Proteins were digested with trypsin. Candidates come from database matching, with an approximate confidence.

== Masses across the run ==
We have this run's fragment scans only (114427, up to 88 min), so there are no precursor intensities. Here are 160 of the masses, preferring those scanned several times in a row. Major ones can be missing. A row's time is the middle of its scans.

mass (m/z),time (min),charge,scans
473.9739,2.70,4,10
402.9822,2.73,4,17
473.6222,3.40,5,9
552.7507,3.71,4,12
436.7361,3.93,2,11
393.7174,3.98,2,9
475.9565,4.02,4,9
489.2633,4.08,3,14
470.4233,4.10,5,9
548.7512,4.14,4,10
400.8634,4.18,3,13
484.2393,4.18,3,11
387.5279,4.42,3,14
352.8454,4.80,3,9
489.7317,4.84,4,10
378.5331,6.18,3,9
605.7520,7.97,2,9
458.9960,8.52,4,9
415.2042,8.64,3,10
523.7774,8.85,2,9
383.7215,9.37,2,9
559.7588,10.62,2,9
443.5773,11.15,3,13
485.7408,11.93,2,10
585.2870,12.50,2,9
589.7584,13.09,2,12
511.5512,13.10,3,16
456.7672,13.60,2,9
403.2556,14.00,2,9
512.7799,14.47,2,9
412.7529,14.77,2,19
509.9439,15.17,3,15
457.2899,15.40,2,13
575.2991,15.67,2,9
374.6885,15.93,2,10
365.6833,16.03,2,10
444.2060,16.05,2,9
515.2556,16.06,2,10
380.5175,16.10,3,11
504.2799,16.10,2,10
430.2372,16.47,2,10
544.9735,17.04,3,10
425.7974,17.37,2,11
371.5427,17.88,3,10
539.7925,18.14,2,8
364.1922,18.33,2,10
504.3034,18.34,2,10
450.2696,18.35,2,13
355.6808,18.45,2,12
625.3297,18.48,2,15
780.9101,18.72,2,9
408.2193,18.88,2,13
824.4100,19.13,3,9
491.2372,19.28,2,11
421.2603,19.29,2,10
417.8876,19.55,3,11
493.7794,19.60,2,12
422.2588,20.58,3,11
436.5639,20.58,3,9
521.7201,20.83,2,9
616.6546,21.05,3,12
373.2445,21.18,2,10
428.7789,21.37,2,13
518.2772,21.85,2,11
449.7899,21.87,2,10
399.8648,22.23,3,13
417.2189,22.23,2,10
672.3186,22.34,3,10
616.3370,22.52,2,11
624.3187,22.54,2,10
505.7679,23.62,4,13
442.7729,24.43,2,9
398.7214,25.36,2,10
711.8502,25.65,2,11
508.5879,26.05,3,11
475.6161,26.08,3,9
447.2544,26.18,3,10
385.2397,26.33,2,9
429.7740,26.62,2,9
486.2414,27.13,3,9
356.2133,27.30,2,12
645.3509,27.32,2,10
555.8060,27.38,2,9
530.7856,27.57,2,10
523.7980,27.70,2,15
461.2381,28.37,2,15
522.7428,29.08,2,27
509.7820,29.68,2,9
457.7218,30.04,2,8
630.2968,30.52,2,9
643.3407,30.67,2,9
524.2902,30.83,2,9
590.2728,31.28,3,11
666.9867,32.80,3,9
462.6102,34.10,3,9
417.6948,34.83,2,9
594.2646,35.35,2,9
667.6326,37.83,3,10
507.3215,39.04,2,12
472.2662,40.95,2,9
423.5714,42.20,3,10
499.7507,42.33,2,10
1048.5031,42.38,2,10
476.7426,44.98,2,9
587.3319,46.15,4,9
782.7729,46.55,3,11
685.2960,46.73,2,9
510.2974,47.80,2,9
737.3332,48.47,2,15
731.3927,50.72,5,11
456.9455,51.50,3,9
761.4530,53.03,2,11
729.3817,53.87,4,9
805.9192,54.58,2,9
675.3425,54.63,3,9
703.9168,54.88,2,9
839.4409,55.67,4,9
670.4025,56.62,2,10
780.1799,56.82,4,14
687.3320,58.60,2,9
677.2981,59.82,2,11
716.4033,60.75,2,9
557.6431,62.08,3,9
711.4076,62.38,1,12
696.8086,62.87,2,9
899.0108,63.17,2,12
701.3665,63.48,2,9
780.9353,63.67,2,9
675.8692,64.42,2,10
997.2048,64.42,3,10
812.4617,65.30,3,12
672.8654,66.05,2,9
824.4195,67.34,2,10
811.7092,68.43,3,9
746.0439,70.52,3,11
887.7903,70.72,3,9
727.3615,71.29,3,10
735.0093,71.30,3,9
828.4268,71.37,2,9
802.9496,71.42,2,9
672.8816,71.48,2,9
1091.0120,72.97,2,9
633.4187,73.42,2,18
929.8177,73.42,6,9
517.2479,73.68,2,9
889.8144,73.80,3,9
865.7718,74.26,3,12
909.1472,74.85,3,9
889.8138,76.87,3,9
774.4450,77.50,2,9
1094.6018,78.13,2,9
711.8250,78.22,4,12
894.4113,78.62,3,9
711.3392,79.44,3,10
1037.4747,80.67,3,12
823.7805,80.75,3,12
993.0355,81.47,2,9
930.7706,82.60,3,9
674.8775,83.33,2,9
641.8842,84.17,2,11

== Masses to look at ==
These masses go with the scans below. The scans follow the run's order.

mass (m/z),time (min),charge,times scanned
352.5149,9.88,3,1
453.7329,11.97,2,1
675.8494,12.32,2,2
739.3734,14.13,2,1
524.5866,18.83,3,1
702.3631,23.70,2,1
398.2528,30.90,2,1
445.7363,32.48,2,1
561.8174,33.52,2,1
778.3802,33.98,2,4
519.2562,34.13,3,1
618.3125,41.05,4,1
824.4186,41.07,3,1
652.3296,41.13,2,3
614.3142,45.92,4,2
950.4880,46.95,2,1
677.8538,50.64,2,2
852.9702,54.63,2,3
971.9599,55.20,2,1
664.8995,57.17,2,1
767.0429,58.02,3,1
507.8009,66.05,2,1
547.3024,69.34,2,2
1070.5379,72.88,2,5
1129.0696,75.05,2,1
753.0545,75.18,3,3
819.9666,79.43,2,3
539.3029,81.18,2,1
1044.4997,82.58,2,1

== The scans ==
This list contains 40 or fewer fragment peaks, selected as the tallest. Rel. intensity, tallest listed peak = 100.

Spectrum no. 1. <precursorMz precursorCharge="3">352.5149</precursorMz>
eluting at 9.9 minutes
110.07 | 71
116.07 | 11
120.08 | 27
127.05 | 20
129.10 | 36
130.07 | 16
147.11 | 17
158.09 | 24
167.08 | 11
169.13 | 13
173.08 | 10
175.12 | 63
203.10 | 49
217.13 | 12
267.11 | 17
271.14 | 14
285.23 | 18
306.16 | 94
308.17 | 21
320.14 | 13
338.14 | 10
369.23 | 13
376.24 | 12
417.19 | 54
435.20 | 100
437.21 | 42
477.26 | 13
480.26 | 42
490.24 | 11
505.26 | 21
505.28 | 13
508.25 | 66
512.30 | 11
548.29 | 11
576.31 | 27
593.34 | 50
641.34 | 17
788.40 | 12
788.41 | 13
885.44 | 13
Leading candidate: GIHEALEMR
Reliability: 99%
Ions assigned: H immonium at 110.07; y(1)-NH3 at 158.09; y(1) at 175.12; int(HE) at 267.11; y(2) at 306.16; b(3) at 308.17; y(3)-H2O at 417.19; y(3) at 435.20; b(4) at 437.21; a(5) at 480.26; b(5)-H2O at 490.24; b(5) at 508.25; y(4) at 548.29

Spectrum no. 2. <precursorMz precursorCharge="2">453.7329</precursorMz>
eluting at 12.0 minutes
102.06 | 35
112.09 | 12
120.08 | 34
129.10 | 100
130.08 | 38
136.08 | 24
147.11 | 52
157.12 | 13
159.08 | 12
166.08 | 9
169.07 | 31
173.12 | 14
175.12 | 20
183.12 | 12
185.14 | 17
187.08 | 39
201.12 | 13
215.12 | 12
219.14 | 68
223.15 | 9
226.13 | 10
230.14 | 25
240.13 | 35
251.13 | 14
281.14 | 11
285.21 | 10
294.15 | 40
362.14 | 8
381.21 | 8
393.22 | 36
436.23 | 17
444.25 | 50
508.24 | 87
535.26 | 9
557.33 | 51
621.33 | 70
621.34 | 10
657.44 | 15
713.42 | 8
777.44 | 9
Leading candidate: EGVLDVM(ox)K
Reliability: 99%
Ions assigned: a(1) at 102.06; y(1)-H2O at 129.10; y(1) at 147.11; y(2) at 294.15; int(DVM(ox)) at 362.14; b(4)-H2O at 381.21; y(3) at 393.22; y(4)-CH4SO at 444.25; y(4) at 508.24; y(5)-CH4SO at 557.33; y(5) at 621.33; y(7)-CH4SO at 713.42

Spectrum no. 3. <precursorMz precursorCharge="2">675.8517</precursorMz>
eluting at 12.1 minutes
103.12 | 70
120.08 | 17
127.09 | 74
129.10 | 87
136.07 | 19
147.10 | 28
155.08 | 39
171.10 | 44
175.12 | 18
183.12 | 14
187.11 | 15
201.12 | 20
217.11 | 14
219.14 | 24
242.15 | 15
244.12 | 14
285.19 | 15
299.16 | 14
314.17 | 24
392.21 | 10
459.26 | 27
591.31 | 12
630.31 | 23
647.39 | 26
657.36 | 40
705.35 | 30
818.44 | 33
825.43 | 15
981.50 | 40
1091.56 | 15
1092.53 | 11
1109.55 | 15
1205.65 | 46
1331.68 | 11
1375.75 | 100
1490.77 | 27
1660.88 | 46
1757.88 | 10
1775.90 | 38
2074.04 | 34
Leading candidate: LGAQYLNAQTGSK
Reliability: 99%
Ions assigned: Y immonium at 136.07; y(4) at 392.21; y(6) at 591.31; y(7) at 705.35; y(8) at 818.44; y(9) at 981.50; y(10)-H2O at 1091.56; y(10)-NH3 at 1092.53; y(10) at 1109.55

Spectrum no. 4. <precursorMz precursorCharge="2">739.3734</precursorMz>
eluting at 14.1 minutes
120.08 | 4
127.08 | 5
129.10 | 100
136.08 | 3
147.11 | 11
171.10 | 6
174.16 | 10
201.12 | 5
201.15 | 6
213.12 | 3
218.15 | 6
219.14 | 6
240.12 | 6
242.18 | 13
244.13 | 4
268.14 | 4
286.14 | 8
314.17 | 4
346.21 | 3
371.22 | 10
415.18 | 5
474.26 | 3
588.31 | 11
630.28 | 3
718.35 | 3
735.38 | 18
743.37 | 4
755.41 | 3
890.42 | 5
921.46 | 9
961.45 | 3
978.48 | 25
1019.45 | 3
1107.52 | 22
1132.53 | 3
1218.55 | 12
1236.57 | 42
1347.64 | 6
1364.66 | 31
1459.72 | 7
Leading candidate: IKEEGWFNQQAK
Reliability: 99%
Ions assigned: F immonium at 120.08; y(1)-H2O at 129.10; y(2)-NH3 at 201.12; y(2) at 218.15; y(3) at 346.21; y(4) at 474.26; y(5) at 588.31; y(6)-NH3 at 718.35; y(6) at 735.38; b(6) at 743.37; y(7) at 921.46; y(8)-NH3 at 961.45; y(8) at 978.48; y(9) at 1107.52; b(9) at 1132.53; y(10)-H2O at 1218.55; y(10) at 1236.57; y(11)-NH3 at 1347.64; y(11) at 1364.66

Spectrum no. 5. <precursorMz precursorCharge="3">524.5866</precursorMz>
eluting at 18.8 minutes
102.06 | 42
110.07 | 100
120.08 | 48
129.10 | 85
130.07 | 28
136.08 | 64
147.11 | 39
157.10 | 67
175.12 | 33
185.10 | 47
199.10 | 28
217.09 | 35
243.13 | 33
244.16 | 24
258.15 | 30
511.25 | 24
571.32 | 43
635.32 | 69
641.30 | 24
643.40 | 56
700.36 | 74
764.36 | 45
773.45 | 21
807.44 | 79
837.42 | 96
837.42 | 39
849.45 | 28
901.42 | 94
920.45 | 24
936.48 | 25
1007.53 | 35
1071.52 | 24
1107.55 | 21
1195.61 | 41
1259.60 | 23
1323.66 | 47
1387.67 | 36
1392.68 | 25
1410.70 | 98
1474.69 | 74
Leading candidate: PSGASTGIHEALEM(ox)R
Reliability: 99%
Ions assigned: E immonium at 102.06; H immonium at 110.07; a(2) at 157.10; y(1) at 175.12; y(5)-CH4SO at 571.32; y(5) at 635.32; y(6)-CH4SO at 700.36; y(6) at 764.36; y(7)-CH4SO at 837.42; y(7) at 901.42; y(9)-CH4SO at 1007.53; y(9) at 1071.52; y(11)-CH4SO at 1195.61; y(11) at 1259.60; y(13)-CH4SO at 1323.66; y(13) at 1387.67; y(14)-CH4SO at 1410.70; y(14) at 1474.69

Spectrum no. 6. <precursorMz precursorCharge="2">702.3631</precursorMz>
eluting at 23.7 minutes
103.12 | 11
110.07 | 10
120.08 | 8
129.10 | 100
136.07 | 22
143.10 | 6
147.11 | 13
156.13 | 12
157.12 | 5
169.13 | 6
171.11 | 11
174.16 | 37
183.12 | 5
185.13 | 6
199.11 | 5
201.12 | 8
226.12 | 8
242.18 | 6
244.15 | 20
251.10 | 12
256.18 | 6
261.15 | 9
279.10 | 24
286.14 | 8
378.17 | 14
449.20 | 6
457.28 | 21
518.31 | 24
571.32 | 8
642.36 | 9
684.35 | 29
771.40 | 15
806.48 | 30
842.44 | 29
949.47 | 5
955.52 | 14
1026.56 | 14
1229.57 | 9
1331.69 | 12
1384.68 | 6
Leading candidate: YDVALAEANPVNK
Reliability: 99%
Ions assigned: y(1)-H2O at 129.10; Y immonium at 136.07; b(2) at 279.10; b(3) at 378.17; b(4) at 449.20; y(4) at 457.28; y(5) at 571.32; y(6) at 642.36; y(7) at 771.40; y(8) at 842.44; y(9) at 955.52; y(10) at 1026.56

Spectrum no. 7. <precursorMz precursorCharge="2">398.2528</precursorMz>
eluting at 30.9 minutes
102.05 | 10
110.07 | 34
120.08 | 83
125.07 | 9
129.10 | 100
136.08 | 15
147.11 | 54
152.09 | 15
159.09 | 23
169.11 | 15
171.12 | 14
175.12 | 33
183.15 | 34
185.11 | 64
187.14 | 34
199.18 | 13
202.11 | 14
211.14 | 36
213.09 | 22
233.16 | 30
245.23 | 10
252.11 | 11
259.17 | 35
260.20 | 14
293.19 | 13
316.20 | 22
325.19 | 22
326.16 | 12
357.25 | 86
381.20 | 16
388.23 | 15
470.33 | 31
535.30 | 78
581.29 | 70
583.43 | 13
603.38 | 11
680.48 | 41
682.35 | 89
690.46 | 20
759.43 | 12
Leading candidate: DPIIPIK
Reliability: 99%
Ions assigned: y(1)-H2O at 129.10; y(1) at 147.11; b(2) at 213.09; y(2) at 260.20; y(3) at 357.25; y(4) at 470.33; y(6) at 680.48

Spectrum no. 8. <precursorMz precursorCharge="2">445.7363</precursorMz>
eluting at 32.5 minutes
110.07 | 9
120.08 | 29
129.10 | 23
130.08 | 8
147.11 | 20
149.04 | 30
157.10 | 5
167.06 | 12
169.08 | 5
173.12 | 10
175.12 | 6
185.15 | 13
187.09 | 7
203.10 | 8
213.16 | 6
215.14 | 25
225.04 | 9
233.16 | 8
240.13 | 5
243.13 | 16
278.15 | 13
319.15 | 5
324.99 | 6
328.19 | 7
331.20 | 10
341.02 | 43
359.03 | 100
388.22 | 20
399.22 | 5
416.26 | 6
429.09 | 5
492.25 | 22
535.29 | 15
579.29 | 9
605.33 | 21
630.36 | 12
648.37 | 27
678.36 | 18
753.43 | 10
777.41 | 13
Relative to scan 2, this peptide measures about 15.99 Da lighter. The peaks in common include scan 2's y(1). Shifted by that mass: that scan's y(2) to 278.15, y(4) to 492.25, y(5) to 605.33.
Leading candidate: EGVLDVMK
Reliability: 90%
Ions assigned: y(1)-H2O at 129.10; y(1) at 147.11; y(2) at 278.15; y(4) at 492.25; y(5) at 605.33

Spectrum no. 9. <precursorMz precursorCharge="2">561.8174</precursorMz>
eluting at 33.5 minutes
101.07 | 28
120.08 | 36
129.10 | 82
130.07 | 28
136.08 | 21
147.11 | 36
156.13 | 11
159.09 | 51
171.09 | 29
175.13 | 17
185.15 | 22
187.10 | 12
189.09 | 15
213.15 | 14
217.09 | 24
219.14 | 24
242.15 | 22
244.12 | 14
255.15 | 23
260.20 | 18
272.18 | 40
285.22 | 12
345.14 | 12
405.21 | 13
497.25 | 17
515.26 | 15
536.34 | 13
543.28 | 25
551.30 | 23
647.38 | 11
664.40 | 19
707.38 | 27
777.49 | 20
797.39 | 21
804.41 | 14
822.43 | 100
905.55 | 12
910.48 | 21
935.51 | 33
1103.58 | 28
Leading candidate: TDQIQYILK as its M+1 isotope
Reliability: 99%
Ions assigned: Q immonium at 101.07; Y immonium at 136.08; y(1) at 147.11; a(2) at 189.09; y(2) at 260.20; b(3) at 345.14; y(4) at 536.34; y(5)-NH3 at 647.38; y(5) at 664.40; y(6) at 777.49; y(7) at 905.55

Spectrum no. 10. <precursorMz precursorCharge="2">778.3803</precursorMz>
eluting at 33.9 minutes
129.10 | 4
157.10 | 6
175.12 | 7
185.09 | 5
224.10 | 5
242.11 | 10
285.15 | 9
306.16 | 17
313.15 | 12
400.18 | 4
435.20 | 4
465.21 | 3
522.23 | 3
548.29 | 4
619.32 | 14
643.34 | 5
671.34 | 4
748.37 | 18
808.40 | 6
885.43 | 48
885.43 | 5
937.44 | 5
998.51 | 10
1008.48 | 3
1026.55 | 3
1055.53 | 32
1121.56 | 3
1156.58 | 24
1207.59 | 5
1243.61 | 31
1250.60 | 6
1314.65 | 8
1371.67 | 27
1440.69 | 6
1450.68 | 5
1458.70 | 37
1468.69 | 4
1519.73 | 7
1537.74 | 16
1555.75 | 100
Relative to scan 5, the neutral mass is about 15.99 Da lighter. Recurring here: scan 5's y(1). Moved by the same mass: scan 5's y(5) to 619.32, y(6) to 748.37, y(7) to 885.43, y(9) to 1055.53, y(11) to 1243.61.
Leading candidate: PSGASTGIHEALEMR
Reliability: 99%
Ions assigned: a(2) at 157.10; y(1) at 175.12; b(2) at 185.09; b(3)-H2O at 224.10; b(3) at 242.11; y(2) at 306.16; b(4) at 313.15; b(5) at 400.18; y(3) at 435.20; y(4) at 548.29; y(5) at 619.32; a(8) at 643.34; b(8) at 671.34; y(6) at 748.37; b(9) at 808.40; y(7) at 885.43; b(10) at 937.44; y(8) at 998.51; b(11) at 1008.48; y(9) at 1055.53; b(12) at 1121.56; y(10) at 1156.58; y(11) at 1243.61; b(13) at 1250.60; y(12) at 1314.65; y(13) at 1371.67; y(14)-H2O at 1440.69; y(14) at 1458.70; precursor at 1555.75

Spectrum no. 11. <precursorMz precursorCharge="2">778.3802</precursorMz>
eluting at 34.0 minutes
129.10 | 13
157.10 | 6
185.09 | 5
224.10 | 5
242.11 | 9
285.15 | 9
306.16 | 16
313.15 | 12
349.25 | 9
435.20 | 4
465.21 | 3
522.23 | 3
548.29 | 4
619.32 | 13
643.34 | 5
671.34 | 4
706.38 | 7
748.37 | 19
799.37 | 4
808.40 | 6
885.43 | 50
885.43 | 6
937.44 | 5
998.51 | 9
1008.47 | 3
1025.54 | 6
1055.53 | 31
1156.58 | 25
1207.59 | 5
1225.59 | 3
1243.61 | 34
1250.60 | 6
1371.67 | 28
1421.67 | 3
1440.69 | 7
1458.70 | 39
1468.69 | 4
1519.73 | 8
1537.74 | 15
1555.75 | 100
Same precursor as scan 10 and at about the same time. Recurring here: that scan's y(6), y(7), y(8), y(9), y(10), y(11), y(13) and y(14).
Leading candidate: PSGASTGIHEALEMR
Reliability: 99%
Ions assigned: a(2) at 157.10; b(2) at 185.09; b(3)-H2O at 224.10; b(3) at 242.11; y(2) at 306.16; b(4) at 313.15; y(3) at 435.20; y(4) at 548.29; y(5) at 619.32; a(8) at 643.34; b(8) at 671.34; y(6) at 748.37; b(9) at 808.40; y(7) at 885.43; b(10) at 937.44; y(8) at 998.51; b(11) at 1008.47; y(9) at 1055.53; y(10) at 1156.58; y(11)-H2O at 1225.59; y(11) at 1243.61; b(13) at 1250.60; y(13) at 1371.67; y(14)-H2O at 1440.69; y(14) at 1458.70; precursor at 1555.75

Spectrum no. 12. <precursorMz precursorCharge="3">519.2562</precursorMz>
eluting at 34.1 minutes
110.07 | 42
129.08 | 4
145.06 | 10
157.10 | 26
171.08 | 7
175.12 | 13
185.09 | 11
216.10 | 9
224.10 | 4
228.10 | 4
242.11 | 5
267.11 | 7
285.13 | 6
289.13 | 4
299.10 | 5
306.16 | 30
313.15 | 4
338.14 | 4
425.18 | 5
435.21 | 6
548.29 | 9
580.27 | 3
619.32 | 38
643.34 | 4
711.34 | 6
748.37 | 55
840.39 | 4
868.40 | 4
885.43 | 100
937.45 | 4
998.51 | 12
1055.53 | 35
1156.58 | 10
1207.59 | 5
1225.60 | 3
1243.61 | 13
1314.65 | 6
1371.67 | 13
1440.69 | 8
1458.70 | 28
The same neutral mass as scan 10, in a different charge state and at about the same time. Recurring here: that scan's y(7), y(8), y(9), y(10), y(11), y(12), y(13) and y(14).
Leading candidate: PSGASTGIHEALEMR
Reliability: 99%
Ions assigned: H immonium at 110.07; int(SG) at 145.06; a(2) at 157.10; y(1) at 175.12; b(2) at 185.09; int(SGA) at 216.10; b(3)-H2O at 224.10; b(3) at 242.11; int(HE) at 267.11; y(2)-NH3 at 289.13; y(2) at 306.16; b(4) at 313.15; int(HEA) at 338.14; y(3) at 435.21; y(4) at 548.29; y(5) at 619.32; y(6) at 748.37; y(7)-NH3 at 868.40; y(7) at 885.43; b(10) at 937.45; y(8) at 998.51; y(9) at 1055.53; y(10) at 1156.58; y(11)-H2O at 1225.60; y(11) at 1243.61; y(12) at 1314.65; y(13) at 1371.67; y(14)-H2O at 1440.69; y(14) at 1458.70

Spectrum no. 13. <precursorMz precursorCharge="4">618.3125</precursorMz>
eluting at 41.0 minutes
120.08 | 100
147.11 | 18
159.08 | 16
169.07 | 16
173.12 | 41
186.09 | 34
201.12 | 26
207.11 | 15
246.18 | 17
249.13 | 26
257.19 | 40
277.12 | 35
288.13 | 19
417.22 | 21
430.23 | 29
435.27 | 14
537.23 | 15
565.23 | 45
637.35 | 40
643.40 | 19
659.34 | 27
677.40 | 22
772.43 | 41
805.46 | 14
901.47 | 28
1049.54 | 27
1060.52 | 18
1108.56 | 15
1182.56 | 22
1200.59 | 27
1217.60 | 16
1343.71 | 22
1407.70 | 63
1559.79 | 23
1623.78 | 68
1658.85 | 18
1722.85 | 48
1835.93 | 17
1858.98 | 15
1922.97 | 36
Leading candidate: ASFEISLVSEPHLTHLSNM(ox)DVK
Reliability: 90%
Ions assigned: F immonium at 120.08; y(1) at 147.11; y(2) at 246.18; b(3)-H2O at 288.13; y(9) at 1060.52; y(12)-CH4SO at 1343.71; y(12) at 1407.70; y(14)-CH4SO at 1559.79; y(14) at 1623.78; y(15)-CH4SO at 1658.85; y(15) at 1722.85; y(16) at 1835.93; y(17)-CH4SO at 1858.98; y(17) at 1922.97

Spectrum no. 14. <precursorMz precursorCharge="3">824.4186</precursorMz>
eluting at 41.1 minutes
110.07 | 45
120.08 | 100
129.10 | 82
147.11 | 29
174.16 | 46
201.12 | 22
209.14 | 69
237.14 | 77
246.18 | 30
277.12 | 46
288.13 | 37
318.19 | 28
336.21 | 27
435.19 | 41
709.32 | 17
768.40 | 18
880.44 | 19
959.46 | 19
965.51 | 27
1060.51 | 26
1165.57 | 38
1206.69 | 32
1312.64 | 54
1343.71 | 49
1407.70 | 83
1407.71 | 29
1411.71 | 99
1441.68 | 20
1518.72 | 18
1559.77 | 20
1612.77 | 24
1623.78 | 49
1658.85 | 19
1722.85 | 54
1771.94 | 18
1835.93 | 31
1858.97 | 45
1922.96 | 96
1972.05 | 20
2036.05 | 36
Leading candidate: ASFEISLVSEPHLTHLSNM(ox)DVK as its M+1 isotope
Reliability: 99%
Ions assigned: H immonium at 110.07; F immonium at 120.08; y(1)-H2O at 129.10; y(1) at 147.11; y(2) at 246.18; int(FE) at 277.12; b(3)-H2O at 288.13; b(4) at 435.19; y(6) at 709.32; y(8) at 959.46; y(9) at 1060.51; y(12)-CH4SO at 1343.71; y(12) at 1407.70; y(13)-H2O at 1518.72; y(14) at 1623.78; y(15)-CH4SO at 1658.85; y(15) at 1722.85; y(16)-CH4SO at 1771.94; y(16) at 1835.93; y(17)-CH4SO at 1858.97; y(17) at 1922.96; y(18)-CH4SO at 1972.05; y(18) at 2036.05

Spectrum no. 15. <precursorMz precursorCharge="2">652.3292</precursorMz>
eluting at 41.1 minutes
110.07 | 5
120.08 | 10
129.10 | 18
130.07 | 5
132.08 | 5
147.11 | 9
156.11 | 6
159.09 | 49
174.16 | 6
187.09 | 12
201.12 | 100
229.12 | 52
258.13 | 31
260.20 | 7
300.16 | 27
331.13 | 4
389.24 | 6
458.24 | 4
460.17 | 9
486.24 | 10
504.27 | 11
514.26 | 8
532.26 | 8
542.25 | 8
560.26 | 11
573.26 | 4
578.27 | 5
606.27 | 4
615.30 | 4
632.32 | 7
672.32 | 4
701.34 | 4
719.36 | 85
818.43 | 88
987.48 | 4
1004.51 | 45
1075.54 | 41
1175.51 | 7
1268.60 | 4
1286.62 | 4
Leading candidate: DIAWVSQDELK
Reliability: 99%
Ions assigned: y(1) at 147.11; W immonium at 159.09; a(2) at 201.12; b(2) at 229.12; y(2) at 260.20; b(3) at 300.16; int(SQD) at 331.13; y(3) at 389.24; a(4) at 458.24; int(SQDE) at 460.17; b(4) at 486.24; y(4) at 504.27; y(5)-NH3 at 615.30; y(5) at 632.32; y(6) at 719.36; y(7) at 818.43; y(8)-NH3 at 987.48; y(8) at 1004.51; y(9) at 1075.54

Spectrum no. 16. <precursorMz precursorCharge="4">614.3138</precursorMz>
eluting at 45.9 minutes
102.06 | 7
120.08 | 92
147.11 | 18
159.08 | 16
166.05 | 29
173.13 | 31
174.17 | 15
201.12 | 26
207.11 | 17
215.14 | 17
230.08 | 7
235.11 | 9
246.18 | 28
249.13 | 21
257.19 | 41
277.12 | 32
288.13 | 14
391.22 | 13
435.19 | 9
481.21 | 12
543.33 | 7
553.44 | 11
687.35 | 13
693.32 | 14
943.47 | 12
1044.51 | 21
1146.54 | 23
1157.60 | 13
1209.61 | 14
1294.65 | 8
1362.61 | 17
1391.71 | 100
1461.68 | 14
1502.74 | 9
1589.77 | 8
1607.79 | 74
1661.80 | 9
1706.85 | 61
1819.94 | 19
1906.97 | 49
Compared with scan 13, the neutral mass is about 15.99 Da lighter. The peaks in common include scan 13's y(1) and y(2). Moved by the same mass: scan 13's y(9) to 1044.51, y(12) to 1391.71, y(14) to 1607.79, y(15) to 1706.85, y(16) to 1819.94.
Leading candidate: ASFEISLVSEPHLTHLSNMDVK
Reliability: 99%
Ions assigned: E immonium at 102.06; F immonium at 120.08; y(1) at 147.11; int(LT) at 215.14; y(2) at 246.18; int(FE) at 277.12; b(3)-H2O at 288.13; b(4) at 435.19; y(12)-H2O²⁺ at 687.35; y(6) at 693.32; y(8) at 943.47; y(9) at 1044.51; y(10) at 1157.60; y(11) at 1294.65; y(12) at 1391.71; y(13)-H2O at 1502.74; y(14)-H2O at 1589.77; y(14) at 1607.79; y(15) at 1706.85; y(16) at 1819.94; y(17) at 1906.97

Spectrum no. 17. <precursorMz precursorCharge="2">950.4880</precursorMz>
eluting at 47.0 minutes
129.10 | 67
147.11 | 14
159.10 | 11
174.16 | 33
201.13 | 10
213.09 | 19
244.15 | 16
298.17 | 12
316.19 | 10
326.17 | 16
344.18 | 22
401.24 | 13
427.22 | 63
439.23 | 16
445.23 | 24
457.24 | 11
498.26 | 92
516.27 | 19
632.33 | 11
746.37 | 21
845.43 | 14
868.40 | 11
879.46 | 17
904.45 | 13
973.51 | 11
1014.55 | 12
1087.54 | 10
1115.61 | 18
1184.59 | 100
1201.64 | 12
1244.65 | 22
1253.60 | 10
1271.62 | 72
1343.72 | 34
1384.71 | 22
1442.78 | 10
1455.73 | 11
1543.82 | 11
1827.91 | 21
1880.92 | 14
Leading candidate: (ac)-STITALSPNQVNDELQK
Reliability: 99%
Ions assigned: y(1)-H2O at 129.10; a(3) at 316.19; b(3)-H2O at 326.17; b(3) at 344.18; b(4)-H2O at 427.22; int(PNQV) at 439.23; b(4) at 445.23; b(5)-H2O at 498.26; b(5) at 516.27; y(5) at 632.33; y(6) at 746.37; y(7) at 845.43; y(8) at 973.51; y(9) at 1087.54; y(10) at 1184.59; y(11)-H2O at 1253.60; y(11) at 1271.62; y(12) at 1384.71; y(13) at 1455.73

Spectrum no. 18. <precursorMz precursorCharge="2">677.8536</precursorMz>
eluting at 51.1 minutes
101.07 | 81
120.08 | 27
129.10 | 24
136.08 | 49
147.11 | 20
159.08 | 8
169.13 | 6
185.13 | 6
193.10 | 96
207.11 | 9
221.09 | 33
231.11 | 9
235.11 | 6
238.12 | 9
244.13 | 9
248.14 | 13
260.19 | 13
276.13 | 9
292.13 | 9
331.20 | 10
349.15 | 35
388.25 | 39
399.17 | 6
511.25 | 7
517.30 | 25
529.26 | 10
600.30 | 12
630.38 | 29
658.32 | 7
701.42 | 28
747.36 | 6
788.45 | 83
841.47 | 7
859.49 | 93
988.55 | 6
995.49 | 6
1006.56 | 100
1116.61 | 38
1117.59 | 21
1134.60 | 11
Leading candidate: GYQFASALEGALK
Reliability: 99%
Ions assigned: Q immonium at 101.07; F immonium at 120.08; Y immonium at 136.08; y(1) at 147.11; a(2) at 193.10; b(2) at 221.09; int(QF-CO) at 248.14; int(QF) at 276.13; int(YQ) at 292.13; b(3) at 349.15; y(4) at 388.25; y(5) at 517.30; y(6) at 630.38; y(7) at 701.42; y(8) at 788.45; y(9)-H2O at 841.47; y(9) at 859.49; y(10)-H2O at 988.55; y(10) at 1006.56; y(11)-H2O at 1116.61; y(11)-NH3 at 1117.59

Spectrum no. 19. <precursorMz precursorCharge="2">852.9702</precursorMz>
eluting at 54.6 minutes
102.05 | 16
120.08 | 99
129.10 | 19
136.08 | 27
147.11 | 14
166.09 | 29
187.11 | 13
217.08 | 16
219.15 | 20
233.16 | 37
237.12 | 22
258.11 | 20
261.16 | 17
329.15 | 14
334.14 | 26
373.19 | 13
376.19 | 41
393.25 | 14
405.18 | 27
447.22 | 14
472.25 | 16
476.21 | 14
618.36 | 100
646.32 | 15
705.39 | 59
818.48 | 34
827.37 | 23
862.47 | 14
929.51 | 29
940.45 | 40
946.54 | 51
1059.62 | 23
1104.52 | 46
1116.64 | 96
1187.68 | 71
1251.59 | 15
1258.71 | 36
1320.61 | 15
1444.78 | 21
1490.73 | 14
Leading candidate: IFDAAAGIQLSPQFVK
Reliability: 99%
Ions assigned: F immonium at 120.08; y(1) at 147.11; a(2) at 233.16; b(2) at 261.16; int(DAAA) at 329.15; int(FDA) at 334.14; int(PQF) at 373.19; b(3) at 376.19; y(3) at 393.25; int(FDAA) at 405.18; b(4) at 447.22; int(PQFV) at 472.25; y(5) at 618.36; b(7) at 646.32; y(6) at 705.39; y(7) at 818.48; y(8)-NH3 at 929.51; y(8) at 946.54; y(9) at 1059.62; y(10) at 1116.64; y(11) at 1187.68; y(12) at 1258.71; y(14) at 1444.78

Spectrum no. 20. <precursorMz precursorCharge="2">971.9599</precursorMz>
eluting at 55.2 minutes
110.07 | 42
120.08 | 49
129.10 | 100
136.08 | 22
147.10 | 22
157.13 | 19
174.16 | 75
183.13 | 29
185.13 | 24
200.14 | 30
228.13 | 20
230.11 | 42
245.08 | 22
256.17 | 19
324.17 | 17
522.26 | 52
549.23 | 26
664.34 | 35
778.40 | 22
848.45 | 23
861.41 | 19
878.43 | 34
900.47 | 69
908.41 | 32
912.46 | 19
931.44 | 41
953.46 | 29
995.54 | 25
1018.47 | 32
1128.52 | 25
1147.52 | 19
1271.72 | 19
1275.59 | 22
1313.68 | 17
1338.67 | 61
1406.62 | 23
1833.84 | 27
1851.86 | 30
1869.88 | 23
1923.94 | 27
Leading candidate: QVEFYFSEYNLPYDK as its M+1 isotope
Reliability: 70%
Runners-up: something else (30%)
Ions assigned: F immonium at 120.08; Y immonium at 136.08; a(2) at 200.14; b(2) at 228.13; y(4) at 522.26; y(7) at 912.46; y(9) at 1128.52; y(10) at 1275.59

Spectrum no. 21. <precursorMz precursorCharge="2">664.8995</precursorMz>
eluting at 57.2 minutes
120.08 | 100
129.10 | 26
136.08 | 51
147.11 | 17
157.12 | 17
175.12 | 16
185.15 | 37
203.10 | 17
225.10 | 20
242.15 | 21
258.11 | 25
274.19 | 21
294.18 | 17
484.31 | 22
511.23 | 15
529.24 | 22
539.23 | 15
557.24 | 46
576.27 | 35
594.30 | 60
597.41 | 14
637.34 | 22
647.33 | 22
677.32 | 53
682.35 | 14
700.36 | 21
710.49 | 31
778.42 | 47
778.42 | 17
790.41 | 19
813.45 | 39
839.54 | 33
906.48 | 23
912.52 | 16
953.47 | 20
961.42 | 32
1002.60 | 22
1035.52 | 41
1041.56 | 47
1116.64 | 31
Leading candidate: LVNYEILPVLR
Reliability: 99%
Ions assigned: Y immonium at 136.08; y(1) at 175.12; y(5) at 597.41; y(6) at 710.49; y(7) at 839.54; y(8) at 1002.60; y(9) at 1116.64
Likely interfering peptide: IRDDISIVEYLTSEANR [z=3] - y(5) at 576.27; y(6) at 677.32; b(6) at 700.36; y(7) at 790.41; b(7) at 813.45; b(8) at 912.52; y(8) at 953.47; b(9) at 1041.56

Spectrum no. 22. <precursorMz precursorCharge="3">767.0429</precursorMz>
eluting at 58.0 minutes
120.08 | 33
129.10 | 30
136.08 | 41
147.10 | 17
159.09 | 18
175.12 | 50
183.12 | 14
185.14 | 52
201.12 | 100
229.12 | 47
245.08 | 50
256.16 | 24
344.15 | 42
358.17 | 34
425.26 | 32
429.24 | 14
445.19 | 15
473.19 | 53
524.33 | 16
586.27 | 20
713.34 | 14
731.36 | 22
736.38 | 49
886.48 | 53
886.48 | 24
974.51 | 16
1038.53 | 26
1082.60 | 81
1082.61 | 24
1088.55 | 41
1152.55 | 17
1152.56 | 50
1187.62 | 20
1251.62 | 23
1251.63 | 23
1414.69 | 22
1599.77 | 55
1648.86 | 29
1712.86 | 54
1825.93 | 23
Leading candidate: DLDEILANYVNTM(ox)EHVHLR as its M+1 isotope
Reliability: 98%
Ions assigned: Y immonium at 136.08; y(1) at 175.12; a(2) at 201.12; b(2) at 229.12; b(3) at 344.15; y(3) at 425.26; a(4) at 445.19; b(4) at 473.19; y(4) at 524.33; b(5) at 586.27; y(9) at 1152.55; y(10) at 1251.63; y(11) at 1414.69; y(13) at 1599.77; y(14)-CH4SO at 1648.86; y(14) at 1712.86; y(15) at 1825.93

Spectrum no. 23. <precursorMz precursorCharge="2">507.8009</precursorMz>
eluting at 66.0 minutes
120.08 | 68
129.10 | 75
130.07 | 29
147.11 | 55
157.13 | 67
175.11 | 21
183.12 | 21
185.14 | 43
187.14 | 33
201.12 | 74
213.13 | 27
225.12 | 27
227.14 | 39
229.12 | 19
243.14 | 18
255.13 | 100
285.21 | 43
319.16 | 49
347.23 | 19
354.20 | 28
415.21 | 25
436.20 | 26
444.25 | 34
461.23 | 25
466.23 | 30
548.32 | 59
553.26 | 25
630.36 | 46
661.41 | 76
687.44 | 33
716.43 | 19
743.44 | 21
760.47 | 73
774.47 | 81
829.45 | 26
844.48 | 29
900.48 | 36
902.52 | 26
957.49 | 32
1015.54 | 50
Leading candidate: (+26)-IDVLYLPR
Reliability: 85%
Runners-up: something else (15%)
Ions assigned: a(2) at 227.14; b(2) at 255.13; b(3) at 354.20; y(4) at 548.32; b(5) at 630.36; y(5) at 661.41; b(6) at 743.44; y(6) at 760.47

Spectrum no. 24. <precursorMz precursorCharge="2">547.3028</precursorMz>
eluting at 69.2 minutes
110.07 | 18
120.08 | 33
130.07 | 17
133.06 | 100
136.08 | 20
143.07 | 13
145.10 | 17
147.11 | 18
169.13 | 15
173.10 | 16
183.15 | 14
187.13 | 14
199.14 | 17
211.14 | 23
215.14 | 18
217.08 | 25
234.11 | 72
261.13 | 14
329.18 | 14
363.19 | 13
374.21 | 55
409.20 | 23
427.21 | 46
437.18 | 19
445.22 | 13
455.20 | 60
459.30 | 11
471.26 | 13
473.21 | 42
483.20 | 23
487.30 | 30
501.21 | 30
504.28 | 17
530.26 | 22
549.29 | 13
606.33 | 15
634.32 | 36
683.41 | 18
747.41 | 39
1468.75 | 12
Leading candidate: M(ox)LPLYLLTN
Reliability: 99%
Ions assigned: y(1) at 133.06; Y immonium at 136.08; y(2)-NH3 at 217.08; y(2) at 234.11; b(2) at 261.13; y(3)-H2O at 329.18; int(PLY) at 374.21; b(4) at 471.26; int(LPLY) at 487.30; a(5) at 606.33; b(5) at 634.32; b(6)-CH4SO at 683.41; b(6) at 747.41

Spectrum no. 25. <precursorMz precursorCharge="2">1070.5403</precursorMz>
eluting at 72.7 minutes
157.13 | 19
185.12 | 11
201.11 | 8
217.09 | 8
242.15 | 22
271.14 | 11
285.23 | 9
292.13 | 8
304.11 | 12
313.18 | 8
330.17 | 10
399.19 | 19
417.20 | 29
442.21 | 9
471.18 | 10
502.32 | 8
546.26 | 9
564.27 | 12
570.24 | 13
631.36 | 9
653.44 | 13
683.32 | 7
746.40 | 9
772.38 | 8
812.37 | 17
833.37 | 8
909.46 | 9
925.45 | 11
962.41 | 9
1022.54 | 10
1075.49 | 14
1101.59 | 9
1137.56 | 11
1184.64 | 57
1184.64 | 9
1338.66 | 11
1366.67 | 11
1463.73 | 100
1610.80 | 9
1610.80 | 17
Leading candidate: ISSELFPTQDLYDELIEK
Reliability: 99%
Ions assigned: int(SSE) at 304.11; int(SEL) at 330.17; b(4) at 417.20; y(6) at 746.40; y(7) at 909.46; y(8) at 1022.54; y(9) at 1137.56; y(11) at 1366.67; y(12) at 1463.73; y(13) at 1610.80

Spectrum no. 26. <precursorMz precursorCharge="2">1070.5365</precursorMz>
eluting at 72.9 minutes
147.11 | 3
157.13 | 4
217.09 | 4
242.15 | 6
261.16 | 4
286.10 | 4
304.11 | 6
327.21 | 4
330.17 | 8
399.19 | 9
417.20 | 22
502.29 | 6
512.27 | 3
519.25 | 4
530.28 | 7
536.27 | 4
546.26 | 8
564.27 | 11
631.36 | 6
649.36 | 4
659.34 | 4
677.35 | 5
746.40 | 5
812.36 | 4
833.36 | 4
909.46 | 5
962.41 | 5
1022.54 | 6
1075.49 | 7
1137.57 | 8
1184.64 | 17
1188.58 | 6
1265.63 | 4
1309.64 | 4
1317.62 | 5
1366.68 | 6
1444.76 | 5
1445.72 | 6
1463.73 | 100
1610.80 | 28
The same precursor as scan 25 and at about the same time. The peaks in common include that scan's b(4), y(6), y(7), y(8), y(9), y(11), y(12) and y(13).
Leading candidate: ISSELFPTQDLYDELIEK
Reliability: 99%
Ions assigned: int(SSE-H2O) at 286.10; int(SSE) at 304.11; int(SEL) at 330.17; b(4)-H2O at 399.19; b(4) at 417.20; a(5) at 502.29; b(5)-H2O at 512.27; b(5) at 530.28; b(6)-H2O at 659.34; b(6) at 677.35; y(6) at 746.40; y(7) at 909.46; y(8) at 1022.54; y(9) at 1137.57; y(10) at 1265.63; y(11) at 1366.68; y(12)-H2O at 1445.72; y(12) at 1463.73; y(13) at 1610.80

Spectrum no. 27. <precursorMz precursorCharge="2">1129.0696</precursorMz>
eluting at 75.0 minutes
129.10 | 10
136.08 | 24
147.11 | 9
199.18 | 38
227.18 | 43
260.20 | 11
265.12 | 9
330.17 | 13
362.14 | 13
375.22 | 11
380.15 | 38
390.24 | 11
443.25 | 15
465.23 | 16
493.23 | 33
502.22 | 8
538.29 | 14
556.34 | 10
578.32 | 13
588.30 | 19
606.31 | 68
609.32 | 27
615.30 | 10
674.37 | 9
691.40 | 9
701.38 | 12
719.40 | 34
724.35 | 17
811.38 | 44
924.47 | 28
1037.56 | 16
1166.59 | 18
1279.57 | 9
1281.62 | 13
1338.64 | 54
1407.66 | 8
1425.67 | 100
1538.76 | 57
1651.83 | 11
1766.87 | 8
Leading candidate: IIYTDIISGDELLSDAYDLK
Reliability: 90%
Ions assigned: y(1)-H2O at 129.10; Y immonium at 136.08; y(1) at 147.11; a(2) at 199.18; b(2) at 227.18; y(2) at 260.20; int(YT) at 265.12; int(TDI) at 330.17; int(YTD-H2O) at 362.14; y(3) at 375.22; int(YTD) at 380.15; b(3) at 390.24; int(TDII) at 443.25; int(IYTD) at 493.23; y(4) at 538.29; a(5) at 578.32; b(5)-H2O at 588.30; b(5) at 606.31; y(5) at 609.32; a(6) at 691.40; b(6)-H2O at 701.38; b(6) at 719.40; y(6) at 724.35; y(7) at 811.38; y(8) at 924.47; y(9) at 1037.56; y(10) at 1166.59; y(11) at 1281.62; y(12) at 1338.64; y(13)-H2O at 1407.66; y(13) at 1425.67; y(14) at 1538.76; y(15) at 1651.83; y(16) at 1766.87

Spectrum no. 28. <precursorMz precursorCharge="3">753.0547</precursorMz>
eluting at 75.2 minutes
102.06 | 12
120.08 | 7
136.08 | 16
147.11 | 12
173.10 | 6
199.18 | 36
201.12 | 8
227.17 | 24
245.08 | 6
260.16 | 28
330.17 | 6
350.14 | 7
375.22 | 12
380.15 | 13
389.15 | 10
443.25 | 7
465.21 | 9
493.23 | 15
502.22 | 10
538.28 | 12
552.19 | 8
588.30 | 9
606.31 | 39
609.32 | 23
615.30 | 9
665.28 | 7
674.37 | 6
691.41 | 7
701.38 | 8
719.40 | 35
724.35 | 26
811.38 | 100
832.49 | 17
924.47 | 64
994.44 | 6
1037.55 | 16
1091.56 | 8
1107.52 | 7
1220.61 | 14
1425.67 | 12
The same neutral mass as scan 27, at another charge and at about the same time. Recurring here: that scan's y(3), y(4), y(5), y(6), y(7), y(8), y(9) and y(13).
Leading candidate: IIYTDIISGDELLSDAYDLK
Reliability: 99%
Ions assigned: E immonium at 102.06; Y immonium at 136.08; y(1) at 147.11; a(2) at 199.18; int(IS) at 201.12; b(2) at 227.17; int(DE) at 245.08; int(TDI) at 330.17; int(DAY) at 350.14; y(3) at 375.22; int(YTD) at 380.15; int(TDII) at 443.25; int(IYTD) at 493.23; y(4) at 538.28; b(5)-H2O at 588.30; b(5) at 606.31; y(5) at 609.32; b(6)-H2O at 701.38; b(6) at 719.40; y(6) at 724.35; y(7) at 811.38; b(7) at 832.49; y(8) at 924.47; y(9) at 1037.55; b(10) at 1091.56; b(11) at 1220.61; y(13) at 1425.67

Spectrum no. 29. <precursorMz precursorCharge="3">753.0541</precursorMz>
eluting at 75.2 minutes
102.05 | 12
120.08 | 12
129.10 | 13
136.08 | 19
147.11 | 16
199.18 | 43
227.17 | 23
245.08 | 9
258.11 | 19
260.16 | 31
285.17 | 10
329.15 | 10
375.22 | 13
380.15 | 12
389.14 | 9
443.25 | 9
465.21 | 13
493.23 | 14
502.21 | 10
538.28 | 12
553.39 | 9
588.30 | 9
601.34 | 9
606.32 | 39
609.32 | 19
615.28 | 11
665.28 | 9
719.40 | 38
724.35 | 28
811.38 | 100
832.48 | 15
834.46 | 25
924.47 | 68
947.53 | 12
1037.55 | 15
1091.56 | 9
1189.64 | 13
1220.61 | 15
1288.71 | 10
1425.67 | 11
Same precursor as scan 28 and at about the same time. Shared peaks include that scan's y(3), y(4), y(5), y(6), y(7), y(8), y(9) and y(13).
Leading candidate: IIYTDIISGDELLSDAYDLK
Reliability: 99%
Ions assigned: E immonium at 102.05; Y immonium at 136.08; b(2) at 227.17; int(DE) at 245.08; y(3) at 375.22; int(TDII) at 443.25; int(IYTD) at 493.23; y(4) at 538.28; b(5)-H2O at 588.30; b(5) at 606.32; y(5) at 609.32; b(6) at 719.40; y(6) at 724.35; y(7) at 811.38; b(7) at 832.48; y(8) at 924.47; y(9) at 1037.55; b(10) at 1091.56; b(11) at 1220.61; y(13) at 1425.67

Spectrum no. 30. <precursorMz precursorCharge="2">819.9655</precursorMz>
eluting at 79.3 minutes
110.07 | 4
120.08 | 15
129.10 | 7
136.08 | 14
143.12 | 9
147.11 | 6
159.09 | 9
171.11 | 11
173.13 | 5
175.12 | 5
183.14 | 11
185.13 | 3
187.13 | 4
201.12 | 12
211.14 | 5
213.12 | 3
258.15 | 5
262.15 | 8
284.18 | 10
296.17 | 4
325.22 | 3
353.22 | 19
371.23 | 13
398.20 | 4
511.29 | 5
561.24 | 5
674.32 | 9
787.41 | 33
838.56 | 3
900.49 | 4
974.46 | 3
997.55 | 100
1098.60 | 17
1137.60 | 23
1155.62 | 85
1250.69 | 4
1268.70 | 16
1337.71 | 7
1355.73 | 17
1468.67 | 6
Leading candidate: GLLSLGTPLPWLESR
Reliability: 99%
Ions assigned: a(2) at 143.12; b(2) at 171.11; y(1) at 175.12; int(SLG) at 258.15; y(2) at 262.15; b(4)-H2O at 353.22; b(4) at 371.23; y(6) at 787.41; y(7) at 900.49; y(8) at 997.55; y(9) at 1098.60; y(10)-H2O at 1137.60; y(10) at 1155.62; y(11)-H2O at 1250.69; y(11) at 1268.70; y(12)-H2O at 1337.71; y(12) at 1355.73

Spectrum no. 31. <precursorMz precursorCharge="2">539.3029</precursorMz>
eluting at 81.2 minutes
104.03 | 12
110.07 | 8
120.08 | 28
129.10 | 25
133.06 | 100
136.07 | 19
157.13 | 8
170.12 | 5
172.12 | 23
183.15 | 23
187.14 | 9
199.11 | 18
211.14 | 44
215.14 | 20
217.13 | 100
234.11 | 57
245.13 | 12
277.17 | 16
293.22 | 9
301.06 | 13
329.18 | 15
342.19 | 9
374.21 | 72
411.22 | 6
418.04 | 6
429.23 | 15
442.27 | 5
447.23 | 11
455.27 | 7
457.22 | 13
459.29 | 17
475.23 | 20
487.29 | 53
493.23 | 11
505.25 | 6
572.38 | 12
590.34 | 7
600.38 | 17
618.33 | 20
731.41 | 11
Compared with scan 24, this peptide measures about 16.00 Da lighter. Shared peaks include scan 24's y(1) and y(2). Shifted by that mass: scan 24's b(2) to 245.13, b(4) to 455.27, b(5) to 618.33, b(6) to 731.41.
Leading candidate: MLPLYLLTN
Reliability: 99%
Ions assigned: y(1) at 133.06; Y immonium at 136.07; y(2) at 234.11; b(2) at 245.13; y(3)-H2O at 329.18; b(3) at 342.19; int(PLY) at 374.21; y(4)-H2O at 442.27; b(4) at 455.27; int(LPLY) at 487.29; a(5) at 590.34; int(PLYLL) at 600.38; b(5) at 618.33; b(6) at 731.41

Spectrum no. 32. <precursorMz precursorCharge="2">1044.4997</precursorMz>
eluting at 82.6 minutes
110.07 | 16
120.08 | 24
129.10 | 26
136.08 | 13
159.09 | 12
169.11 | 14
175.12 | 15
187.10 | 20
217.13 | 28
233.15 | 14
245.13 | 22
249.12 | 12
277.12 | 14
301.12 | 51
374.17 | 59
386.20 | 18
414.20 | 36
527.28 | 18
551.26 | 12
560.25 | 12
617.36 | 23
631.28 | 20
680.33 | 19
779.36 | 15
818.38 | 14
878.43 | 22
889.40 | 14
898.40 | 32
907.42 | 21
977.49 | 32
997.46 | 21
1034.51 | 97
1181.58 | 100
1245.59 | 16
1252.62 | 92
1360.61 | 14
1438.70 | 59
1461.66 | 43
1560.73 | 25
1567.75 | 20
Leading candidate: DANILVTDTFVSMGEEFAK as its M+1 isotope
Reliability: 99%
Ions assigned: F immonium at 120.08; b(3) at 301.12; a(4) at 386.20; b(4) at 414.20; b(5) at 527.28; y(6) at 680.33; y(8) at 898.40; y(18)-H2O²⁺ at 977.49; y(9) at 997.46; y(11) at 1245.59; y(12) at 1360.61; y(13) at 1461.66; y(14) at 1560.73

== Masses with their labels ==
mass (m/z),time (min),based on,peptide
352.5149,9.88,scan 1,GIHEALEMR
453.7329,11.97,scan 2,EGVLDVM(ox)K
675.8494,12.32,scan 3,LGAQYLNAQTGSK
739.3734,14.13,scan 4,IKEEGWFNQQAK
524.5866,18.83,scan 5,PSGASTGIHEALEM(ox)R
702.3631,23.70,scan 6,YDVALAEANPVNK
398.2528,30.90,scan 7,DPIIPIK
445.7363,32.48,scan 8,EGVLDVMK
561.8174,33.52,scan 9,TDQIQYILK as its M+1 isotope
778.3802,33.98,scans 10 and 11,PSGASTGIHEALEMR
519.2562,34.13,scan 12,PSGASTGIHEALEMR
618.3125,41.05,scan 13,ASFEISLVSEPHLTHLSNM(ox)DVK
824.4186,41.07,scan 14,ASFEISLVSEPHLTHLSNM(ox)DVK as its M+1 isotope
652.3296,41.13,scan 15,DIAWVSQDELK
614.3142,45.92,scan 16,ASFEISLVSEPHLTHLSNMDVK
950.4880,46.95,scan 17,(ac)-STITALSPNQVNDELQK
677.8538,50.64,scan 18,GYQFASALEGALK
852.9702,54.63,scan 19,IFDAAAGIQLSPQFVK
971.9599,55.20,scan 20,QVEFYFSEYNLPYDK as its M+1 isotope (uncertain)
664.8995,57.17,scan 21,LVNYEILPVLR
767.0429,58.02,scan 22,DLDEILANYVNTM(ox)EHVHLR as its M+1 isotope
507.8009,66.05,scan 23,(+26)-IDVLYLPR
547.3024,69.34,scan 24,M(ox)LPLYLLTN
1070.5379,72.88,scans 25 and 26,ISSELFPTQDLYDELIEK
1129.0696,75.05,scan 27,IIYTDIISGDELLSDAYDLK
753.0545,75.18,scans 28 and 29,IIYTDIISGDELLSDAYDLK
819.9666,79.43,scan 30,GLLSLGTPLPWLESR
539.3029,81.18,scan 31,MLPLYLLTN
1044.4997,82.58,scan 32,DANILVTDTFVSMGEEFAK as its M+1 isotope